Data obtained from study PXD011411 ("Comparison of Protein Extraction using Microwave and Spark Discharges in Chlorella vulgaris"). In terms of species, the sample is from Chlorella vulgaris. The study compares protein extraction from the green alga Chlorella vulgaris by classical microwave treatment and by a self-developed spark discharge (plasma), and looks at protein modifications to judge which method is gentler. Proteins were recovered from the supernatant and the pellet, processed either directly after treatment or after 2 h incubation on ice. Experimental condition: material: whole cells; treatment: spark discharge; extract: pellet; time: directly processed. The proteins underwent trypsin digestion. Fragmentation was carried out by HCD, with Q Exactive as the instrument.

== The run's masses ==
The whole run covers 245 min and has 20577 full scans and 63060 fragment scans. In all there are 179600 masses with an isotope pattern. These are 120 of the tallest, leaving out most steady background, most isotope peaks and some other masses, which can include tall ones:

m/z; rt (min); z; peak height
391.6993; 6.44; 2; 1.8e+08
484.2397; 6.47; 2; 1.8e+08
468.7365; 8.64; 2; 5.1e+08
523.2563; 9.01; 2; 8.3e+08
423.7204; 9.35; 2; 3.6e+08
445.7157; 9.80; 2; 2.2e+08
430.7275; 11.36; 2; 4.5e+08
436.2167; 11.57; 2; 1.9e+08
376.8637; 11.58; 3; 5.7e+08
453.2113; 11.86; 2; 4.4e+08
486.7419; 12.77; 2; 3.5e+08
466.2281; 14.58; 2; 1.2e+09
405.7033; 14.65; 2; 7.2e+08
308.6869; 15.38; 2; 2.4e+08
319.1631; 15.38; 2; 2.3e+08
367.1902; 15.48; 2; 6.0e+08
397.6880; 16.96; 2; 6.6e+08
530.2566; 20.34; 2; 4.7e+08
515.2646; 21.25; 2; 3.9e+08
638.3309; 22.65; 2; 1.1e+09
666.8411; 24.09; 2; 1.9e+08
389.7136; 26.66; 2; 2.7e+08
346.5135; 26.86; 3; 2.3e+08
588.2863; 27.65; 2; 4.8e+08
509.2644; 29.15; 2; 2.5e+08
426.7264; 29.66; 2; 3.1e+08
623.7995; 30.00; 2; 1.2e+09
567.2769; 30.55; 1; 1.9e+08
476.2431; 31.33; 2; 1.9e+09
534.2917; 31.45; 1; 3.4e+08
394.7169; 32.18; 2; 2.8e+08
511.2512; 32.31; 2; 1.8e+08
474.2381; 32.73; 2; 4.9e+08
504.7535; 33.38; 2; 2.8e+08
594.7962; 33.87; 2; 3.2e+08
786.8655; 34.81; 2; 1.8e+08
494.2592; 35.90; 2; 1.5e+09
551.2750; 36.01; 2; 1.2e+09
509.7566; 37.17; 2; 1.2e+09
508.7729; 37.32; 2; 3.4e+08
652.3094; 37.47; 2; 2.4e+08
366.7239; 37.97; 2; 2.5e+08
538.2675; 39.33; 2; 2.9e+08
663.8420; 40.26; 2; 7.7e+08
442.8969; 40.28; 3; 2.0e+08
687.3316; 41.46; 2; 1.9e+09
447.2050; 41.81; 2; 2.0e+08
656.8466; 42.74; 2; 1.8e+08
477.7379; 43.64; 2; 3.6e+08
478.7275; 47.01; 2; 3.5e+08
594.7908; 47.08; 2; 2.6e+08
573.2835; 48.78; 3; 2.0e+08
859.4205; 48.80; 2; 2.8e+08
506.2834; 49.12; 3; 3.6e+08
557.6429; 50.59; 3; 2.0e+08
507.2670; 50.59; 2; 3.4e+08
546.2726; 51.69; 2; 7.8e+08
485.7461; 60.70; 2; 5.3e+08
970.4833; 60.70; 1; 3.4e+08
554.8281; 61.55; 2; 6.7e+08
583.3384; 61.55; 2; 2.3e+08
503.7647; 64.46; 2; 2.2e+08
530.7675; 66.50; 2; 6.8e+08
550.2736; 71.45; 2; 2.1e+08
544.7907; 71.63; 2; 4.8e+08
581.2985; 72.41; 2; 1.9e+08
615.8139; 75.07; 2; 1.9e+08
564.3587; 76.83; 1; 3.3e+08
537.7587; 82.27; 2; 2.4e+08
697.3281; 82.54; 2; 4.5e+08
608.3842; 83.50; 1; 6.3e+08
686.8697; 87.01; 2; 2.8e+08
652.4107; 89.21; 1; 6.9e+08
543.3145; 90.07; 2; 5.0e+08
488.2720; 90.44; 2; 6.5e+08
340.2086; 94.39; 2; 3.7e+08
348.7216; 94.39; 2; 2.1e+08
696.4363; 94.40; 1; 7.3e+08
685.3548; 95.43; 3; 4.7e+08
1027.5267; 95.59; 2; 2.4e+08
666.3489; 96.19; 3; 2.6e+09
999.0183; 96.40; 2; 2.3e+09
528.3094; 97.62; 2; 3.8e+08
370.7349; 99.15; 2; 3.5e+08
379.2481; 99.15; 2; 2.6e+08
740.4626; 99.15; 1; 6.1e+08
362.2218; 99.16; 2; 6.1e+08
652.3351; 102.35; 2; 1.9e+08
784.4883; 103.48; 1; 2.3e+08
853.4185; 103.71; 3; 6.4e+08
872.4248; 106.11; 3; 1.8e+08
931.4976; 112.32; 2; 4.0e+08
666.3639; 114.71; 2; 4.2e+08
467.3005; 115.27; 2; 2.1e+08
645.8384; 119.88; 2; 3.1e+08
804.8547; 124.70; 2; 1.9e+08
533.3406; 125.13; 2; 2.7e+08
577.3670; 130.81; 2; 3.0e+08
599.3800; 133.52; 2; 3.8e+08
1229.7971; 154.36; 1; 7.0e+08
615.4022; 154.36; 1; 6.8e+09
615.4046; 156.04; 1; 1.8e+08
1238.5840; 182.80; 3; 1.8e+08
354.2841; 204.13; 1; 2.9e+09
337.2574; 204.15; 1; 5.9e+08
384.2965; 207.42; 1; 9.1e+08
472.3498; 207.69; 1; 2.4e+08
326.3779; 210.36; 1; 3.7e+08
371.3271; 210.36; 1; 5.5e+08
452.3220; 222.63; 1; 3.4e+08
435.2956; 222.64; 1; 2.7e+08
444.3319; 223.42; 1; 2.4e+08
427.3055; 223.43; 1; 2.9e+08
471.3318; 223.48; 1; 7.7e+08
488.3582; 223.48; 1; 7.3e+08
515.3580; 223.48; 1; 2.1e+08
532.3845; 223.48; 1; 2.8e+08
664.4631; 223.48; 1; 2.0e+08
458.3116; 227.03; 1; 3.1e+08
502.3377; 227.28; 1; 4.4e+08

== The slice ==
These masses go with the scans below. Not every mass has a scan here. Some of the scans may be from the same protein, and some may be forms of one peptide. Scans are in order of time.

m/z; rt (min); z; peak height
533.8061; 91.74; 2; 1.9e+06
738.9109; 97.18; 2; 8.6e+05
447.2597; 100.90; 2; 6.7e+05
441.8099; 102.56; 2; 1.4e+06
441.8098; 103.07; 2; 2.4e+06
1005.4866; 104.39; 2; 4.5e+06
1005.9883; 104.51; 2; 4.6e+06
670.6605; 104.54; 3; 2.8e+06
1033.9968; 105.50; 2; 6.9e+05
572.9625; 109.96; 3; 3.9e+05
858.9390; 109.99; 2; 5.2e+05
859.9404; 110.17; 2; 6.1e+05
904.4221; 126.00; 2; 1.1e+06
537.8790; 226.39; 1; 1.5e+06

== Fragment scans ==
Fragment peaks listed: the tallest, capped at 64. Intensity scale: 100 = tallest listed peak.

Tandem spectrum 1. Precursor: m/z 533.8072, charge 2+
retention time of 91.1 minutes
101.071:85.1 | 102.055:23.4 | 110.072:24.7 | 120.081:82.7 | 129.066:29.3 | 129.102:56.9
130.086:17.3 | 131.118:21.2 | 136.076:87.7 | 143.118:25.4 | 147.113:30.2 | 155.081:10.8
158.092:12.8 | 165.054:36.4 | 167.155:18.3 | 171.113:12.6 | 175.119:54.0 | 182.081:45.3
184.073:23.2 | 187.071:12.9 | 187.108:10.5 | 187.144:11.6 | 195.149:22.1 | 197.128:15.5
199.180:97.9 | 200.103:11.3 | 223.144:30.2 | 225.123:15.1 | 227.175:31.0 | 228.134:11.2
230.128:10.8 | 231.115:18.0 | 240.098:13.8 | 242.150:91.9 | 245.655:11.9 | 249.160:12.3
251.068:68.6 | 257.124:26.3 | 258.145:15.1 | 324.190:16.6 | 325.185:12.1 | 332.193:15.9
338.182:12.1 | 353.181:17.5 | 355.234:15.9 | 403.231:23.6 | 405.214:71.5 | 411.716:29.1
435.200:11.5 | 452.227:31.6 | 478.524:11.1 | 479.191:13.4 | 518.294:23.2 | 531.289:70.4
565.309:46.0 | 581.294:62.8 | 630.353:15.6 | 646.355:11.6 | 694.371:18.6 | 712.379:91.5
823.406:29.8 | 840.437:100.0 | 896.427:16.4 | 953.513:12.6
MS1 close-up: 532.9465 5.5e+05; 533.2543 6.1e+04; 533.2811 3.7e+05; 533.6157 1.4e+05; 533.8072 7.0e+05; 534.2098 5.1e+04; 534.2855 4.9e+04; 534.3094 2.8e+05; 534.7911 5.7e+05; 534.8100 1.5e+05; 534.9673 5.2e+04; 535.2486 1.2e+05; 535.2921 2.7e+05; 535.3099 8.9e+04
Call: LLQFINYR
Match confidence: 99%
Other contenders: none
Interpreted peaks: 101.071 imm(Q), 120.081 imm(F), 136.076 imm(Y), 158.092 y(1)-NH3, 175.119 y(1), 199.180 a(2), 227.175 b(2), 338.182 y(2), 355.234 b(3), 435.200 y(3)-NH3, 452.227 y(3), 565.309 y(4), 712.379 y(5), 823.406 y(6)-NH3, 840.437 y(6), 953.513 y(7)

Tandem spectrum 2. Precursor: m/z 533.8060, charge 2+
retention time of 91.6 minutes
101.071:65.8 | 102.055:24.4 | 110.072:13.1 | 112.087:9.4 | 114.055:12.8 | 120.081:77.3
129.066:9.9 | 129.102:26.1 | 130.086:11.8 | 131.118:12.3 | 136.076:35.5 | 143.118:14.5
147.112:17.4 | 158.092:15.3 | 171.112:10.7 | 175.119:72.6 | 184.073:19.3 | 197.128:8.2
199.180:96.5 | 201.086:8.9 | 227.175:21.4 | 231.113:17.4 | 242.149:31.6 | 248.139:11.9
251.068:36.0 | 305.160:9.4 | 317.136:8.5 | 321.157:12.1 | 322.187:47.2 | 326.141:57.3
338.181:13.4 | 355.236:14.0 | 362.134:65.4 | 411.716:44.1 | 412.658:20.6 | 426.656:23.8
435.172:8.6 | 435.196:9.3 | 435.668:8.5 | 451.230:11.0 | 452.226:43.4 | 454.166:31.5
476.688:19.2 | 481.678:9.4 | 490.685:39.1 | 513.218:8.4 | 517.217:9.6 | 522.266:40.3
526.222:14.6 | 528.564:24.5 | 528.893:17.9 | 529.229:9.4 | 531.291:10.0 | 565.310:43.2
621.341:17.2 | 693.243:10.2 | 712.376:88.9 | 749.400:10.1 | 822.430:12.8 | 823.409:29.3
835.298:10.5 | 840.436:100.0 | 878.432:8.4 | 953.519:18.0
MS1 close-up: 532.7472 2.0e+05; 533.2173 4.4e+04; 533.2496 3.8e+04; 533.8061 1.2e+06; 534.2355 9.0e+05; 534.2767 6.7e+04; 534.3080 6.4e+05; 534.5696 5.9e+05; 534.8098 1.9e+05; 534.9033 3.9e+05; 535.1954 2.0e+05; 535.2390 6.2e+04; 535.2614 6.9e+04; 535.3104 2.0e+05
Same precursor as scan 1. Shared peaks include that scan's b(3), y(1), y(2), y(3), y(4), y(5), y(6) and y(7).
Call: LLQFINYR
Match confidence: 99%
Other contenders: none
Interpreted peaks: 101.071 imm(Q), 112.087 imm(R-NH3), 120.081 imm(F), 136.076 imm(Y), 158.092 y(1)-NH3, 175.119 y(1), 199.180 a(2), 227.175 b(2), 242.149 internal LQ, 321.157 y(2)-NH3, 338.181 y(2), 355.236 b(3), 435.196 y(3)-NH3, 452.226 y(3), 565.310 y(4), 712.376 y(5), 823.409 y(6)-NH3, 840.436 y(6), 953.519 y(7)

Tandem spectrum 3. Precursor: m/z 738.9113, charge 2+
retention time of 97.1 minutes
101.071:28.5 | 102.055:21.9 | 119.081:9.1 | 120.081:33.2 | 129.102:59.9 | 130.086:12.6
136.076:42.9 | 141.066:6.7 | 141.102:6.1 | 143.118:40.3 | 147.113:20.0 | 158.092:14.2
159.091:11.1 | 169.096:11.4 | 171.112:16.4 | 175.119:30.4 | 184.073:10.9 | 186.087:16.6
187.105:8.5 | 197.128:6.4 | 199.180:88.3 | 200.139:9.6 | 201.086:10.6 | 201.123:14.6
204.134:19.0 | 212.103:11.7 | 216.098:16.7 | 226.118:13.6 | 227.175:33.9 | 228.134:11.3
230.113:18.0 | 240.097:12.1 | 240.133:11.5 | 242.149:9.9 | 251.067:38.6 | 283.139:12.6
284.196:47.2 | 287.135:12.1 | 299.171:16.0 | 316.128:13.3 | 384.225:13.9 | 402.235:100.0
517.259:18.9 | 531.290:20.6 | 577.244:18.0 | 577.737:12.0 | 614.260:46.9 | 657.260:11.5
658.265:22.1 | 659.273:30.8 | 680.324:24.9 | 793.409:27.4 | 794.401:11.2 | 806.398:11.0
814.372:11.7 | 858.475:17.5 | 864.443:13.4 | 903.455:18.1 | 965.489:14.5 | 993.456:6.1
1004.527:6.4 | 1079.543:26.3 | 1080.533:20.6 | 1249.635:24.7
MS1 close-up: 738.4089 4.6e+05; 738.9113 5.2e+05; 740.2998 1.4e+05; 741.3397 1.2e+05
Call: LIGINTAIYDPTGK as its M+1 isotope
Match confidence: 99%
Other contenders: none
Interpreted peaks: 129.102 y(1)-H2O, 130.086 y(1)-NH3, 136.076 imm(Y), 147.113 y(1), 187.105 y(2)-NH3, 199.180 a(2), 204.134 y(2), 227.175 b(2), 284.196 b(3), 287.135 internal NTA, 384.225 y(4)-H2O, 402.235 y(4), 517.259 y(5), 680.324 y(6), 793.409 y(7), 864.443 y(8), 965.489 y(9), 1079.543 y(10), 1249.635 y(12)

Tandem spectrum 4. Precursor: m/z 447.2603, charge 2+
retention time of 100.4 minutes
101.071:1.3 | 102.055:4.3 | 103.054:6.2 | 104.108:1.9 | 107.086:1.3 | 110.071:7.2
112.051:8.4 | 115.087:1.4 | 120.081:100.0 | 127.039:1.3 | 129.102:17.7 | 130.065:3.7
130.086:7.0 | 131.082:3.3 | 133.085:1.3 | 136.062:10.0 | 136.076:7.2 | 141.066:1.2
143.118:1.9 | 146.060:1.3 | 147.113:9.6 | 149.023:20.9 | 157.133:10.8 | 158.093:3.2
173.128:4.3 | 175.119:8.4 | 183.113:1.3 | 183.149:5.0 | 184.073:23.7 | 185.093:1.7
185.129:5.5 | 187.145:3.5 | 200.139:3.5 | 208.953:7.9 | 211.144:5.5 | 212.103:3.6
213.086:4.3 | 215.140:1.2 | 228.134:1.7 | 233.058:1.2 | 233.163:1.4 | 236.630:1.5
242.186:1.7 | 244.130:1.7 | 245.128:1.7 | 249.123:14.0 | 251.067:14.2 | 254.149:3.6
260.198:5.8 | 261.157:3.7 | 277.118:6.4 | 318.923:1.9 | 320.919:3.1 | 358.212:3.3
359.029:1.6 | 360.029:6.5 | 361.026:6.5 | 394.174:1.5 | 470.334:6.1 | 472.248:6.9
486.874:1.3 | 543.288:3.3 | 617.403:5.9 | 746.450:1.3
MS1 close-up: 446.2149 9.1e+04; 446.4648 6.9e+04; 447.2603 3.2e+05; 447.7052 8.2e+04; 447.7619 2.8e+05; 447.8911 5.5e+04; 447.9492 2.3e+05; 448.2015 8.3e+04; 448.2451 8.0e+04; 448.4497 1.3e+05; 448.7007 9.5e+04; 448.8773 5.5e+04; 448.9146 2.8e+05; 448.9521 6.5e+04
Call: FEFPIIK
Match confidence: 95%
Other contenders: none
Interpreted peaks: 102.055 imm(E), 120.081 imm(F), 129.102 y(1)-H2O, 130.086 y(1)-NH3, 147.113 y(1), 242.186 y(2)-H2O, 249.123 a(2), 260.198 y(2), 277.118 b(2), 358.212 internal FPI, 470.334 y(4), 617.403 y(5), 746.450 y(6)

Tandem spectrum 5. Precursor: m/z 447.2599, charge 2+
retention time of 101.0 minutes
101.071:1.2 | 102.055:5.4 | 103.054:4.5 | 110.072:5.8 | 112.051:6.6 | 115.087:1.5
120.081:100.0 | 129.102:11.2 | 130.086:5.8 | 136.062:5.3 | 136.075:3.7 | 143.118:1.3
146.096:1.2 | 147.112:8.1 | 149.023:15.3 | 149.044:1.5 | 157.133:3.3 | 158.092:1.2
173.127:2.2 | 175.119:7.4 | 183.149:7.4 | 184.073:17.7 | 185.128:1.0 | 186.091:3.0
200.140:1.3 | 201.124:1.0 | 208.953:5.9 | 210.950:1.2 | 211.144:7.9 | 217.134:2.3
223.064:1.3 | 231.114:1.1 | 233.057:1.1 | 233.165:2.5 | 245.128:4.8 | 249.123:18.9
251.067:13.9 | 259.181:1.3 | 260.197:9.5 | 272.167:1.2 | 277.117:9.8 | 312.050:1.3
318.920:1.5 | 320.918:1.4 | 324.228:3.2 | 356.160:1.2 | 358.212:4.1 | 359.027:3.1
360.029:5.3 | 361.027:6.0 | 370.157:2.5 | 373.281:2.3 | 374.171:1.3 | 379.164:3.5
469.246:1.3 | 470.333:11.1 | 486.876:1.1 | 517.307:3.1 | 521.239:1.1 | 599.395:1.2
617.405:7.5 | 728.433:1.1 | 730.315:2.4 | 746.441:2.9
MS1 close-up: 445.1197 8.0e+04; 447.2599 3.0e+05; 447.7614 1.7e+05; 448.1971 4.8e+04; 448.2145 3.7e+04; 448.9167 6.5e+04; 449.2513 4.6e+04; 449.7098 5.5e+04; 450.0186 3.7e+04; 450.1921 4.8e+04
Same precursor as scan 4. Recurring here: scan 4's b(2), y(1), y(2), y(4), y(5) and y(6).
Call: FEFPIIK
Match confidence: 99%
Other contenders: none
Interpreted peaks: 102.055 imm(E), 120.081 imm(F), 129.102 y(1)-H2O, 130.086 y(1)-NH3, 147.112 y(1), 183.149 internal PI-CO, 211.144 internal PI, 217.134 internal FP-CO, 245.128 internal FP, 249.123 a(2), 260.197 y(2), 277.117 b(2), 324.228 internal PII, 356.160 internal EFP-H2O, 358.212 internal FPI, 373.281 y(3), 374.171 internal EFP, 470.333 y(4), 521.239 b(4), 617.405 y(5), 728.433 y(6)-H2O, 746.441 y(6)

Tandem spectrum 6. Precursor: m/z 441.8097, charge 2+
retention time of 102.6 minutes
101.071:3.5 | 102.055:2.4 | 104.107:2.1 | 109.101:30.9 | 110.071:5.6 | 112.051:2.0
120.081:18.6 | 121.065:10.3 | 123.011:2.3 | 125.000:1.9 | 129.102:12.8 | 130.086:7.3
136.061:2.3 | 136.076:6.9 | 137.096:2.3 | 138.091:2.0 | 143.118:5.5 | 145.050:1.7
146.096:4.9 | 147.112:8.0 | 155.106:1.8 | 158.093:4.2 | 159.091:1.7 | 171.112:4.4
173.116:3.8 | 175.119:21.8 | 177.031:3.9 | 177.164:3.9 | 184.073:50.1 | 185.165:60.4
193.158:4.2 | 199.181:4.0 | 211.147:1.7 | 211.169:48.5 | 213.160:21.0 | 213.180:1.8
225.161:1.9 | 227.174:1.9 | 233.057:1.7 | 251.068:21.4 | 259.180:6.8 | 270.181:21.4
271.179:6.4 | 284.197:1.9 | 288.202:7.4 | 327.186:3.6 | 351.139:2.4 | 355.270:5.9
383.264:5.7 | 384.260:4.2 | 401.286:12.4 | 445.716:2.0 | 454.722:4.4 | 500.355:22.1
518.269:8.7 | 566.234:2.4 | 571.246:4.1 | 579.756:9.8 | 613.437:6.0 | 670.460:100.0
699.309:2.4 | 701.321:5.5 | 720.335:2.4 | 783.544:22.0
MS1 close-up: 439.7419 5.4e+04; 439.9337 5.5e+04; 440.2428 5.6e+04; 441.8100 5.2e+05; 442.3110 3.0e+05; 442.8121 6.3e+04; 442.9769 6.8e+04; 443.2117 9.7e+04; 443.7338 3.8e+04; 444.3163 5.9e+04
Call: VLGLVILR
Match confidence: 99%
Other contenders: none
Interpreted peaks: 143.118 internal LG-CO, 158.093 y(1)-NH3, 171.112 internal LG, 175.119 y(1), 185.165 a(2), 199.181 internal IL-CO, 213.160 b(2), 227.174 internal IL, 270.181 b(3), 271.179 y(2)-NH3, 284.197 internal LGL, 288.202 y(2), 355.270 a(4), 383.264 b(4), 384.260 y(3)-NH3, 401.286 y(3), 500.355 y(4), 613.437 y(5), 670.460 y(6), 783.544 y(7)

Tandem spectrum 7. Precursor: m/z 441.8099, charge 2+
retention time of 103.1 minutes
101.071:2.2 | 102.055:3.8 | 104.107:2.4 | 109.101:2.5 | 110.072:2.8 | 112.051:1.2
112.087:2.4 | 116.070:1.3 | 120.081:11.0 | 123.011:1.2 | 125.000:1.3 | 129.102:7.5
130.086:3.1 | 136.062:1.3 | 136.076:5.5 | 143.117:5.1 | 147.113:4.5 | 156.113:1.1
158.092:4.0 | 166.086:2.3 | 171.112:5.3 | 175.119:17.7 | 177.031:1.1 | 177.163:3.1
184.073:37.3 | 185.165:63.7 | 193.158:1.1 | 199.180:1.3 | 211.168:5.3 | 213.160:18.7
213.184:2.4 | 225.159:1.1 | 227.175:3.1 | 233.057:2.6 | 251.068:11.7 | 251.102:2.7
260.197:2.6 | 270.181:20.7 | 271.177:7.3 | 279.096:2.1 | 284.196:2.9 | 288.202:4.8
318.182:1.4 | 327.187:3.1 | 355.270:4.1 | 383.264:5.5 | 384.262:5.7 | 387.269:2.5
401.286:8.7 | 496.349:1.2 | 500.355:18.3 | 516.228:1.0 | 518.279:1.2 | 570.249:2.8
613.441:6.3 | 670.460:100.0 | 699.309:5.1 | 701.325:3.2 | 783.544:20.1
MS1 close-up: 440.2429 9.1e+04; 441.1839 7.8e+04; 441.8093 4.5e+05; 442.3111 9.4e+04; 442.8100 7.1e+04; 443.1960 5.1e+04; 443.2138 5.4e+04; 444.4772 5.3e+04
The same precursor as scan 6. The peaks in common include scan 6's b(4), y(1), y(2), y(3), y(4), y(5), y(6) and y(7).
Call: VLGLVILR
Match confidence: 99%
Other contenders: none
Interpreted peaks: 112.087 imm(R-NH3), 143.117 internal LG-CO, 158.092 y(1)-NH3, 171.112 internal LG, 175.119 y(1), 185.165 a(2), 199.180 internal IL-CO, 213.160 b(2), 227.175 internal IL, 270.181 b(3), 271.177 y(2)-NH3, 284.196 internal LGL, 288.202 y(2), 355.270 a(4), 383.264 b(4), 384.262 y(3)-NH3, 401.286 y(3), 500.355 y(4), 613.441 y(5), 670.460 y(6), 783.544 y(7)

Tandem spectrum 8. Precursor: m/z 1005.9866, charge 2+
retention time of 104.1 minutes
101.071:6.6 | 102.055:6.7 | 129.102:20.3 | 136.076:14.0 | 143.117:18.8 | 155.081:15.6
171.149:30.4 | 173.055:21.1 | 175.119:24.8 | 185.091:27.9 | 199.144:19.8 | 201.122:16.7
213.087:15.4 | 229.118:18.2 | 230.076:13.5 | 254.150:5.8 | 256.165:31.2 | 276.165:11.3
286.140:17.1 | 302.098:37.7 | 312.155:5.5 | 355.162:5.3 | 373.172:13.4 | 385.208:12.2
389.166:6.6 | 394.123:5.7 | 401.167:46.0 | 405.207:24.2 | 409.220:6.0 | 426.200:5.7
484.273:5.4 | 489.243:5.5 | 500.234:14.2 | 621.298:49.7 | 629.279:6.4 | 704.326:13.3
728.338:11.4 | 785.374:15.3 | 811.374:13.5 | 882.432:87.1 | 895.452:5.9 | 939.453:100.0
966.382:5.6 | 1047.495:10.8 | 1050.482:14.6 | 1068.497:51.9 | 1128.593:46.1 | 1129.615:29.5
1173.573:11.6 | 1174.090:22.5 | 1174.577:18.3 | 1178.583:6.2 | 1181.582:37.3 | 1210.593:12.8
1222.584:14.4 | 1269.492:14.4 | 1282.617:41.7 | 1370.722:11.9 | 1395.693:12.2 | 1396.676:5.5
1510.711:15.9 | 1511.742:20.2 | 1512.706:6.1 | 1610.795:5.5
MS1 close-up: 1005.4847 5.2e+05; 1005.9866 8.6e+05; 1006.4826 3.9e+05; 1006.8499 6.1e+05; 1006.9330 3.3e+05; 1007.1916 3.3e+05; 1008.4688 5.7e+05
Call: GDEVVDLTIEGPPPADETR as its M+1 isotope
Match confidence: 99%
Other contenders: none
Interpreted peaks: 102.055 imm(E), 155.081 internal GP, 171.149 internal VV-CO, 173.055 b(2), 175.119 y(1), 199.144 internal VV, 201.122 internal EV-CO, 229.118 internal EV, 276.165 y(2), 302.098 b(3), 373.172 a(4), 401.167 b(4), 405.207 y(3), 500.234 b(5), 728.338 b(7), 785.374 y(7), 811.374 b(8)-H2O, 882.432 y(8), 939.453 y(9), 1050.482 y(10)-H2O, 1068.497 y(10), 1181.582 y(11), 1282.617 y(12), 1395.693 y(13), 1510.711 y(14)

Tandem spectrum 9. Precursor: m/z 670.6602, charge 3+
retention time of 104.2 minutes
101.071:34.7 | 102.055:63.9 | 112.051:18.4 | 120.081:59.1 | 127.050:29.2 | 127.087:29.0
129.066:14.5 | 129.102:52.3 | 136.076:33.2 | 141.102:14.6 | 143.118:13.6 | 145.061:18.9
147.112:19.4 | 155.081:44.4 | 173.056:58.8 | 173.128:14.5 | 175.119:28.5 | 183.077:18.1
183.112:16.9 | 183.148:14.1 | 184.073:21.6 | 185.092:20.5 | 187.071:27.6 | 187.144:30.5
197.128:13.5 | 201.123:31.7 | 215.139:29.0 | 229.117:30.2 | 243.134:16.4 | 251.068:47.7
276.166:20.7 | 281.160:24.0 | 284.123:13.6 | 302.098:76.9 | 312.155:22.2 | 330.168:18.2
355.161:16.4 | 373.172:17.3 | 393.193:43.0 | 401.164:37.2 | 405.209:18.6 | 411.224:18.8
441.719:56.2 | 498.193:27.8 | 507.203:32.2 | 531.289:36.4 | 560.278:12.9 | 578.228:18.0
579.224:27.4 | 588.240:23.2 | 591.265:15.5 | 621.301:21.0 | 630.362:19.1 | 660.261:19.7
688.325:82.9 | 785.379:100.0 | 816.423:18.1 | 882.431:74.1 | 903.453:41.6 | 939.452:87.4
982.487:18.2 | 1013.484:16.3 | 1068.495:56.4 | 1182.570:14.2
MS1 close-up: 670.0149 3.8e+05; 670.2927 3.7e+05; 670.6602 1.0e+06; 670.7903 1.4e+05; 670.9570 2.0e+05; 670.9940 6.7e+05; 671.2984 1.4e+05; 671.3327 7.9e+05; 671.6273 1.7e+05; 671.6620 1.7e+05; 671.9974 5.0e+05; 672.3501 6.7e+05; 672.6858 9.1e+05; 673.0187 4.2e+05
Call: GDEVVDLTIEGPPPADETR
Match confidence: 99%
Other contenders: none
Interpreted peaks: 102.055 imm(E), 145.061 a(2), 173.056 b(2), 175.119 y(1), 276.166 y(2), 284.123 internal EGP, 302.098 b(3), 312.155 internal DLT-H2O, 330.168 internal DLT, 373.172 a(4), 393.193 y(7)^2, 401.164 b(4), 405.209 y(3), 441.719 y(8)^2, 688.325 y(6), 785.379 y(7), 882.431 y(8), 939.452 y(9), 1068.495 y(10)

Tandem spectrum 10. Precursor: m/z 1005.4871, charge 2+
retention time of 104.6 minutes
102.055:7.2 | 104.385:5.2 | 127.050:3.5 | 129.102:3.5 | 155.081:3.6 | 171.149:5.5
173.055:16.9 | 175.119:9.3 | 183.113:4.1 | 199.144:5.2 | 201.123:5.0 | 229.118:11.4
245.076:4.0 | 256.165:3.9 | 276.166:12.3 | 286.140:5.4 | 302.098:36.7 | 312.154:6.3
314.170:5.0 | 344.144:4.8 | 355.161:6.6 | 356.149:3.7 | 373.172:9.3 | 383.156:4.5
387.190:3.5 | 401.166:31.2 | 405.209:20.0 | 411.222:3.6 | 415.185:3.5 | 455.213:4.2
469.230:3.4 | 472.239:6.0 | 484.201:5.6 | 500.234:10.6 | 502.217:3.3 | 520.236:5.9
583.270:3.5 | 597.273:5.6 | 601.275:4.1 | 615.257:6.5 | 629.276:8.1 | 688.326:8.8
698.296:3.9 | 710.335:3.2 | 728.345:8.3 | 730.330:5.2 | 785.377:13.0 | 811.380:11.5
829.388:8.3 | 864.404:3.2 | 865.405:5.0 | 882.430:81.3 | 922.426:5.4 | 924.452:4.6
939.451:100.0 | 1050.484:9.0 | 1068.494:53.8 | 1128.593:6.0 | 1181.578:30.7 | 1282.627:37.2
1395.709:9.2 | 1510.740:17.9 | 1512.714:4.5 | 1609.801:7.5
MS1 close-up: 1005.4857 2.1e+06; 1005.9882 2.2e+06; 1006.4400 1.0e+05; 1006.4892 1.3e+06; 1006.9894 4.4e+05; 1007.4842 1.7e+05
Same neutral mass as scan 9, at another charge and at about the same time. The peaks in common include scan 9's y(1), y(2), y(3), y(6), y(7), y(8), y(9) and y(10).
Call: GDEVVDLTIEGPPPADETR
Match confidence: 99%
Other contenders: none
Interpreted peaks: 102.055 imm(E), 155.081 internal GP, 171.149 internal VV-CO, 173.055 b(2), 175.119 y(1), 199.144 internal VV, 201.123 internal EV-CO, 229.118 internal EV, 245.076 internal DE, 276.166 y(2), 302.098 b(3), 314.170 internal VVD, 344.144 internal DEV, 373.172 a(4), 383.156 b(4)-H2O, 401.166 b(4), 405.209 y(3), 472.239 a(5), 500.234 b(5), 520.236 y(4), 615.257 b(6), 688.326 y(6), 710.335 b(7)-H2O, 728.345 b(7), 785.377 y(7), 811.380 b(8)-H2O, 829.388 b(8), 865.405 y(8)-NH3, 882.430 y(8), 922.426 y(9)-NH3, 939.451 y(9), 1050.484 y(10)-H2O, 1068.494 y(10), 1181.578 y(11), 1282.627 y(12), 1395.709 y(13), 1510.740 y(14), 1609.801 y(15)

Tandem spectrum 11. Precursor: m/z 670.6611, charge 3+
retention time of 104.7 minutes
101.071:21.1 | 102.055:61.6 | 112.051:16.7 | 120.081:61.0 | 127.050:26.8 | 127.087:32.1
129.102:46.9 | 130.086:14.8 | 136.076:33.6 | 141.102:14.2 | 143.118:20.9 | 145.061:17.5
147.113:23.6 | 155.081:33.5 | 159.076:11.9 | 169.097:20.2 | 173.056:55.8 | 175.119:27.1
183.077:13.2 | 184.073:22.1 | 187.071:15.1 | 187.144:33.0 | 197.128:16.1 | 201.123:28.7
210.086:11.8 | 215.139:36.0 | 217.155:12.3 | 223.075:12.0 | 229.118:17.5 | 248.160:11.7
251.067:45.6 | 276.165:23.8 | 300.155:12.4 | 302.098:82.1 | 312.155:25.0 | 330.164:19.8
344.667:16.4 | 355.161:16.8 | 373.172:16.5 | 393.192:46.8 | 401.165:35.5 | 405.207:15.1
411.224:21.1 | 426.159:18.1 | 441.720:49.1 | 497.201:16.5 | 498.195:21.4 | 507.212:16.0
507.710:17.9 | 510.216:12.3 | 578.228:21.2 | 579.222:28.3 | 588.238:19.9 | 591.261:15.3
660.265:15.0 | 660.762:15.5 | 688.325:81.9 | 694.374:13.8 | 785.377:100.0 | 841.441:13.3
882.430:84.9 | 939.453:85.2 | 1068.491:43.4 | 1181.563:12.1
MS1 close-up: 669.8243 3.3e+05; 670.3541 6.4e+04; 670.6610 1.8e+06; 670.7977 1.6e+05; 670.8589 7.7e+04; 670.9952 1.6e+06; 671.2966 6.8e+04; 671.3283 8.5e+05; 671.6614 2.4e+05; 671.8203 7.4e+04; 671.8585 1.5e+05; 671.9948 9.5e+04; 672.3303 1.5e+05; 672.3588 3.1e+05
The same neutral mass as scan 10, in a different charge state and at about the same time. Shared peaks include scan 10's y(1), y(2), y(3), y(6), y(7), y(8), y(9) and y(10).
Call: GDEVVDLTIEGPPPADETR
Match confidence: 99%
Other contenders: none
Interpreted peaks: 102.055 imm(E), 127.087 internal GP-CO, 141.102 internal PA-CO, 145.061 a(2), 155.081 internal GP, 159.076 internal EG-CO, 169.097 internal PA, 173.056 b(2), 175.119 y(1), 187.071 internal EG, 187.144 internal LT-CO, 197.128 internal LT-H2O, 201.123 internal EV-CO, 215.139 internal LT, 229.118 internal EV, 276.165 y(2), 300.155 internal IEG, 302.098 b(3), 312.155 internal DLT-H2O, 330.164 internal DLT, 344.667 y(6)^2, 373.172 a(4), 393.192 y(7)^2, 401.165 b(4), 405.207 y(3), 441.720 y(8)^2, 510.216 internal PPADE, 688.325 y(6), 785.377 y(7), 882.430 y(8), 939.453 y(9), 1068.491 y(10)

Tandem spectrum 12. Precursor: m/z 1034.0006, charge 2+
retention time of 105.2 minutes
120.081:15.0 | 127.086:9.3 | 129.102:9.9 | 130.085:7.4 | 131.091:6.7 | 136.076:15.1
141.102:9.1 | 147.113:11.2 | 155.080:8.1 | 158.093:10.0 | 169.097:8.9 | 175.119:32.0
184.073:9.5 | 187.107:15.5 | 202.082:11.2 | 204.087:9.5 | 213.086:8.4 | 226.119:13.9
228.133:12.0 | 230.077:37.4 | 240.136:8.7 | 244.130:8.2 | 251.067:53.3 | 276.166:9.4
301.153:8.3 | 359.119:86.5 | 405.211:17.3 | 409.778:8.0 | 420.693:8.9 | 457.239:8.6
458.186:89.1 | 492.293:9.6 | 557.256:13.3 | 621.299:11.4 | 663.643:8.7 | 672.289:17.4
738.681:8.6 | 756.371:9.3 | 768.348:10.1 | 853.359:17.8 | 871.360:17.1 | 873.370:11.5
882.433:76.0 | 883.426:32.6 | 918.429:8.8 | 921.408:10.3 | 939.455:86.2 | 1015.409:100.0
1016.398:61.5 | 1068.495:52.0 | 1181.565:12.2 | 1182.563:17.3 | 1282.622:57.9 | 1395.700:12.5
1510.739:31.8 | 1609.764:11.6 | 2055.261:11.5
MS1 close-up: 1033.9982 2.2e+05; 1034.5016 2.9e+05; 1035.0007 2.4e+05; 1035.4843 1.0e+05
Against scan 11, this peptide measures about 57.03 Da heavier. Recurring here: that scan's y(1), y(2), y(3), y(8), y(9) and y(10). Moved by the same mass: that scan's b(2) to 230.077, b(3) to 359.119, b(4) to 458.186.
Call: (+57.02)-GDEVVDLTIEGPPPADETR
Match confidence: 70%
Other contenders: none
Interpreted peaks: 127.086 internal GP-CO, 141.102 internal PA-CO, 155.080 internal GP, 158.093 y(1)-NH3, 169.097 internal PA, 175.119 y(1), 202.082 a(2), 230.077 b(2), 276.166 y(2), 359.119 b(3), 405.211 y(3), 458.186 b(4), 557.256 b(5), 672.289 b(6), 768.348 y(7)-NH3, 882.433 y(8), 939.455 y(9), 1068.495 y(10), 1181.565 y(11), 1182.563 y(11) iso1, 1282.622 b(12), 1395.700 y(13), 1510.739 y(14)

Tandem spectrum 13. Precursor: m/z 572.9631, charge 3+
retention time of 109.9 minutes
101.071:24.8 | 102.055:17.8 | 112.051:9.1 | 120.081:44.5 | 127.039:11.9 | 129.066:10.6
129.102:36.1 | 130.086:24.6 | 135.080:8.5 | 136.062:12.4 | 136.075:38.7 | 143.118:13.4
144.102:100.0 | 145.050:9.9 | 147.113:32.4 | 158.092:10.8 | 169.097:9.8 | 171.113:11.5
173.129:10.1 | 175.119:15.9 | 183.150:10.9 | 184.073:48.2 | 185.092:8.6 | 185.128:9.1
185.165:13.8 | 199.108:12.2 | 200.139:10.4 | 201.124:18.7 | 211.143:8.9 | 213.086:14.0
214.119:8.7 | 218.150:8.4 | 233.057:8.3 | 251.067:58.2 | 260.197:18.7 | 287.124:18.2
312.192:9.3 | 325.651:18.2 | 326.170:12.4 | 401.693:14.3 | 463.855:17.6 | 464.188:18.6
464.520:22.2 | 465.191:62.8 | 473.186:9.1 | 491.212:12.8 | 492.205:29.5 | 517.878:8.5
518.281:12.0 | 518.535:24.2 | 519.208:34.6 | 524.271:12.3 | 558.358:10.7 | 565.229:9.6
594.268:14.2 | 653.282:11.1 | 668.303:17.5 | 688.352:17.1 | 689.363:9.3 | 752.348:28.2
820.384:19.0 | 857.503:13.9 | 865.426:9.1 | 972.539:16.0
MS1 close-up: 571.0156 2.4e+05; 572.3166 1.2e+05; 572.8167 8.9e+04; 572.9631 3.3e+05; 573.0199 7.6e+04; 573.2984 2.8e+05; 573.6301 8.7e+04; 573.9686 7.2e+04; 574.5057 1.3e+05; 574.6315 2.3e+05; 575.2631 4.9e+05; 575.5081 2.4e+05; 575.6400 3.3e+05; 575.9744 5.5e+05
Call: TPLPDLSQLSM(+15.99)EEIK
Match confidence: 90%
Other contenders: none
Interpreted peaks: 101.071 imm(Q), 102.055 imm(E), 129.102 y(1)-H2O, 130.086 y(1)-NH3, 147.113 y(1), 171.113 a(2), 199.108 b(2), 260.197 y(2), 312.192 b(3), 518.281 y(4), 524.271 b(5), 688.352 y(6)-CH4SO, 752.348 y(6), 865.426 y(7)

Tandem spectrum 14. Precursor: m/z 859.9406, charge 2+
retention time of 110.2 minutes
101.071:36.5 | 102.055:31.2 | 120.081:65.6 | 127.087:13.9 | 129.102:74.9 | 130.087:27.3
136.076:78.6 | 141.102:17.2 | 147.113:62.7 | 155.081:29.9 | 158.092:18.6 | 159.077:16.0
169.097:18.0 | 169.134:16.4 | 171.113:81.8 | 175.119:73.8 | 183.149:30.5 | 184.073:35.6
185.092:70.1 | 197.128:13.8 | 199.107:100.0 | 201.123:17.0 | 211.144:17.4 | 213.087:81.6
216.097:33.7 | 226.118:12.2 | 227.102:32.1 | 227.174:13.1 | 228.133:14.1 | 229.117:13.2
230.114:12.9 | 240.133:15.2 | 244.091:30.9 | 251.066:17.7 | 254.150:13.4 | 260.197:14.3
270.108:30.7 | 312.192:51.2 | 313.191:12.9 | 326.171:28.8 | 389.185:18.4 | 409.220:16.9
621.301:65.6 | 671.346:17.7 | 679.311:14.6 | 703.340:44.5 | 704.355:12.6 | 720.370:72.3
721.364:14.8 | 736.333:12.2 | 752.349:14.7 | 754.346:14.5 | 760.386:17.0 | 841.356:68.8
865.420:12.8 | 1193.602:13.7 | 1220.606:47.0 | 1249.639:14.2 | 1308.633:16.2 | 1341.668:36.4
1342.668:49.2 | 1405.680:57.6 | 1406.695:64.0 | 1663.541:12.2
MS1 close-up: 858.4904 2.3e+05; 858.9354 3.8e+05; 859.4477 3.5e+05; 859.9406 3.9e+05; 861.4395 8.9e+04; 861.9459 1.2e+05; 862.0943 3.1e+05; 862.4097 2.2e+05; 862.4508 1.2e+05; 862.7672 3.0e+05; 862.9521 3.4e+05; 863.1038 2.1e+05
Call: TPLPDLSQLSM(+15.99)EEIK as its M+2 isotope
Match confidence: 99%
Other contenders: none
Interpreted peaks: 101.071 imm(Q), 102.055 imm(E), 129.102 y(1)-H2O, 130.087 y(1)-NH3, 147.113 y(1), 171.113 a(2), 199.107 b(2), 260.197 y(2), 312.192 b(3), 326.171 internal LPD, 671.346 y(12)-CH4SO^2, 703.340 y(12)^2, 752.349 y(6), 1193.602 y(10), 1308.633 y(11), 1405.680 y(12)

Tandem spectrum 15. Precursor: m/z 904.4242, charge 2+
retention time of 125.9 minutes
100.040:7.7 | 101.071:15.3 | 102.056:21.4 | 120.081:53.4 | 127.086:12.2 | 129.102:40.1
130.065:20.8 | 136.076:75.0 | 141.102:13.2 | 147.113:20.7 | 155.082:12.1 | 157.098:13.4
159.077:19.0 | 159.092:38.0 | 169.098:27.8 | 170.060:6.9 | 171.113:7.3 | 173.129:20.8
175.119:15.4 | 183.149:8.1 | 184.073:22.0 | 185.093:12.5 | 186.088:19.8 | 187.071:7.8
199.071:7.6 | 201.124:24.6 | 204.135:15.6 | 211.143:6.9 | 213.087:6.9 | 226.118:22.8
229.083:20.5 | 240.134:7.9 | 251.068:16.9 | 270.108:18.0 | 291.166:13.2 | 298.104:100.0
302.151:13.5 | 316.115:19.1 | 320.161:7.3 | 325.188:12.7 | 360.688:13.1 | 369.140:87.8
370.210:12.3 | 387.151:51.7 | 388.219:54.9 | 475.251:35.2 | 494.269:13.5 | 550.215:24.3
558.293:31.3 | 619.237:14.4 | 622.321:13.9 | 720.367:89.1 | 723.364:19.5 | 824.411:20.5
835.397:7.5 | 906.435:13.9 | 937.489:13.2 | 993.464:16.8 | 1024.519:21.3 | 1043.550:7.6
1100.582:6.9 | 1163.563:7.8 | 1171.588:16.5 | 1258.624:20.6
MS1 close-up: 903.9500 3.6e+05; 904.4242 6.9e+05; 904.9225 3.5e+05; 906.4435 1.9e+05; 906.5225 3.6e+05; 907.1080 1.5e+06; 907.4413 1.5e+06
Call: (+42.01)-GESAYSFSLTTFSPSGK
Match confidence: 99%
Other contenders: none
Interpreted peaks: 100.040 b(1), 102.056 imm(E), 120.081 imm(F), 129.102 y(1)-H2O, 136.076 imm(Y), 147.113 y(1), 157.098 internal SP-CO, 159.077 internal SA, 173.129 internal SL-CO, 185.093 internal SP, 201.124 internal SL, 204.135 y(2), 229.083 b(2), 291.166 y(3), 298.104 b(3)-H2O, 316.115 b(3), 369.140 b(4)-H2O, 370.210 y(4)-H2O, 387.151 b(4), 388.219 y(4), 475.251 y(5), 550.215 b(5), 619.237 b(6)-H2O, 622.321 y(6), 723.364 y(7), 824.411 y(8), 937.489 y(9), 1024.519 y(10), 1171.588 y(11), 1258.624 y(12)

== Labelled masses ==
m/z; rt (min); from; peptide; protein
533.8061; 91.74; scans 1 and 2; LLQFINYR; Sm protein B (A0A9D4Z0B7)
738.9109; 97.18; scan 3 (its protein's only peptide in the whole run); LIGINTAIYDPTGK as its M+1 isotope; PDZ domain-containing protein (A0A9D4TLB8) (rests on one peptide)
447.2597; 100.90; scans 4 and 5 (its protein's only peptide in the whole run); FEFPIIK; Uncharacterized protein (A0A9D4TFB3) (rests on one peptide)
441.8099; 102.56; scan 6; VLGLVILR; Sm protein B (A0A9D4Z0B7)
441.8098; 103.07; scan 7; VLGLVILR; Sm protein B (A0A9D4Z0B7)
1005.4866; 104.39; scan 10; GDEVVDLTIEGPPPADETR; Sm protein B (A0A9D4Z0B7)
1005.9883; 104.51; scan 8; GDEVVDLTIEGPPPADETR as its M+1 isotope; Sm protein B (A0A9D4Z0B7)
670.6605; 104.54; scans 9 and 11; GDEVVDLTIEGPPPADETR; Sm protein B (A0A9D4Z0B7)
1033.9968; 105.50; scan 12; (+57.02)-GDEVVDLTIEGPPPADETR (uncertain); Sm protein B (A0A9D4Z0B7), if the peptide is right
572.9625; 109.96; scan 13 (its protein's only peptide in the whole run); TPLPDLSQLSM(+15.99)EEIK; PDZ domain-containing protein (A0A9D4TLB8) (rests on one peptide)
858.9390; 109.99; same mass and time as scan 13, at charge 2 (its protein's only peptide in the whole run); TPLPDLSQLSM(+15.99)EEIK; PDZ domain-containing protein (A0A9D4TLB8) (rests on one peptide)
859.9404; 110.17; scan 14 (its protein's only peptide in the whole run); TPLPDLSQLSM(+15.99)EEIK as its M+2 isotope; PDZ domain-containing protein (A0A9D4TLB8) (rests on one peptide)
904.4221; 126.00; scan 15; (+42.01)-GESAYSFSLTTFSPSGK; Proteasome subunit alpha type (A0A9D4TIZ7)
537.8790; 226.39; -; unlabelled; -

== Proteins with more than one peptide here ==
- Scans 1, 2, 6, 7, 8, 9, 10 and 11: 3 peptides of Sm protein B (D9Q98_002004, A0A9D4Z0B7). These scans cover residues 8-15 and 66-92 of its 214 residues. Scan 12 may belong here too.
- Scans 3, 13 and 14: 2 peptides of PDZ domain-containing protein (D9Q98_007501, A0A9D4TLB8). These scans cover residues 104-118 and 295-308 of its 446 residues.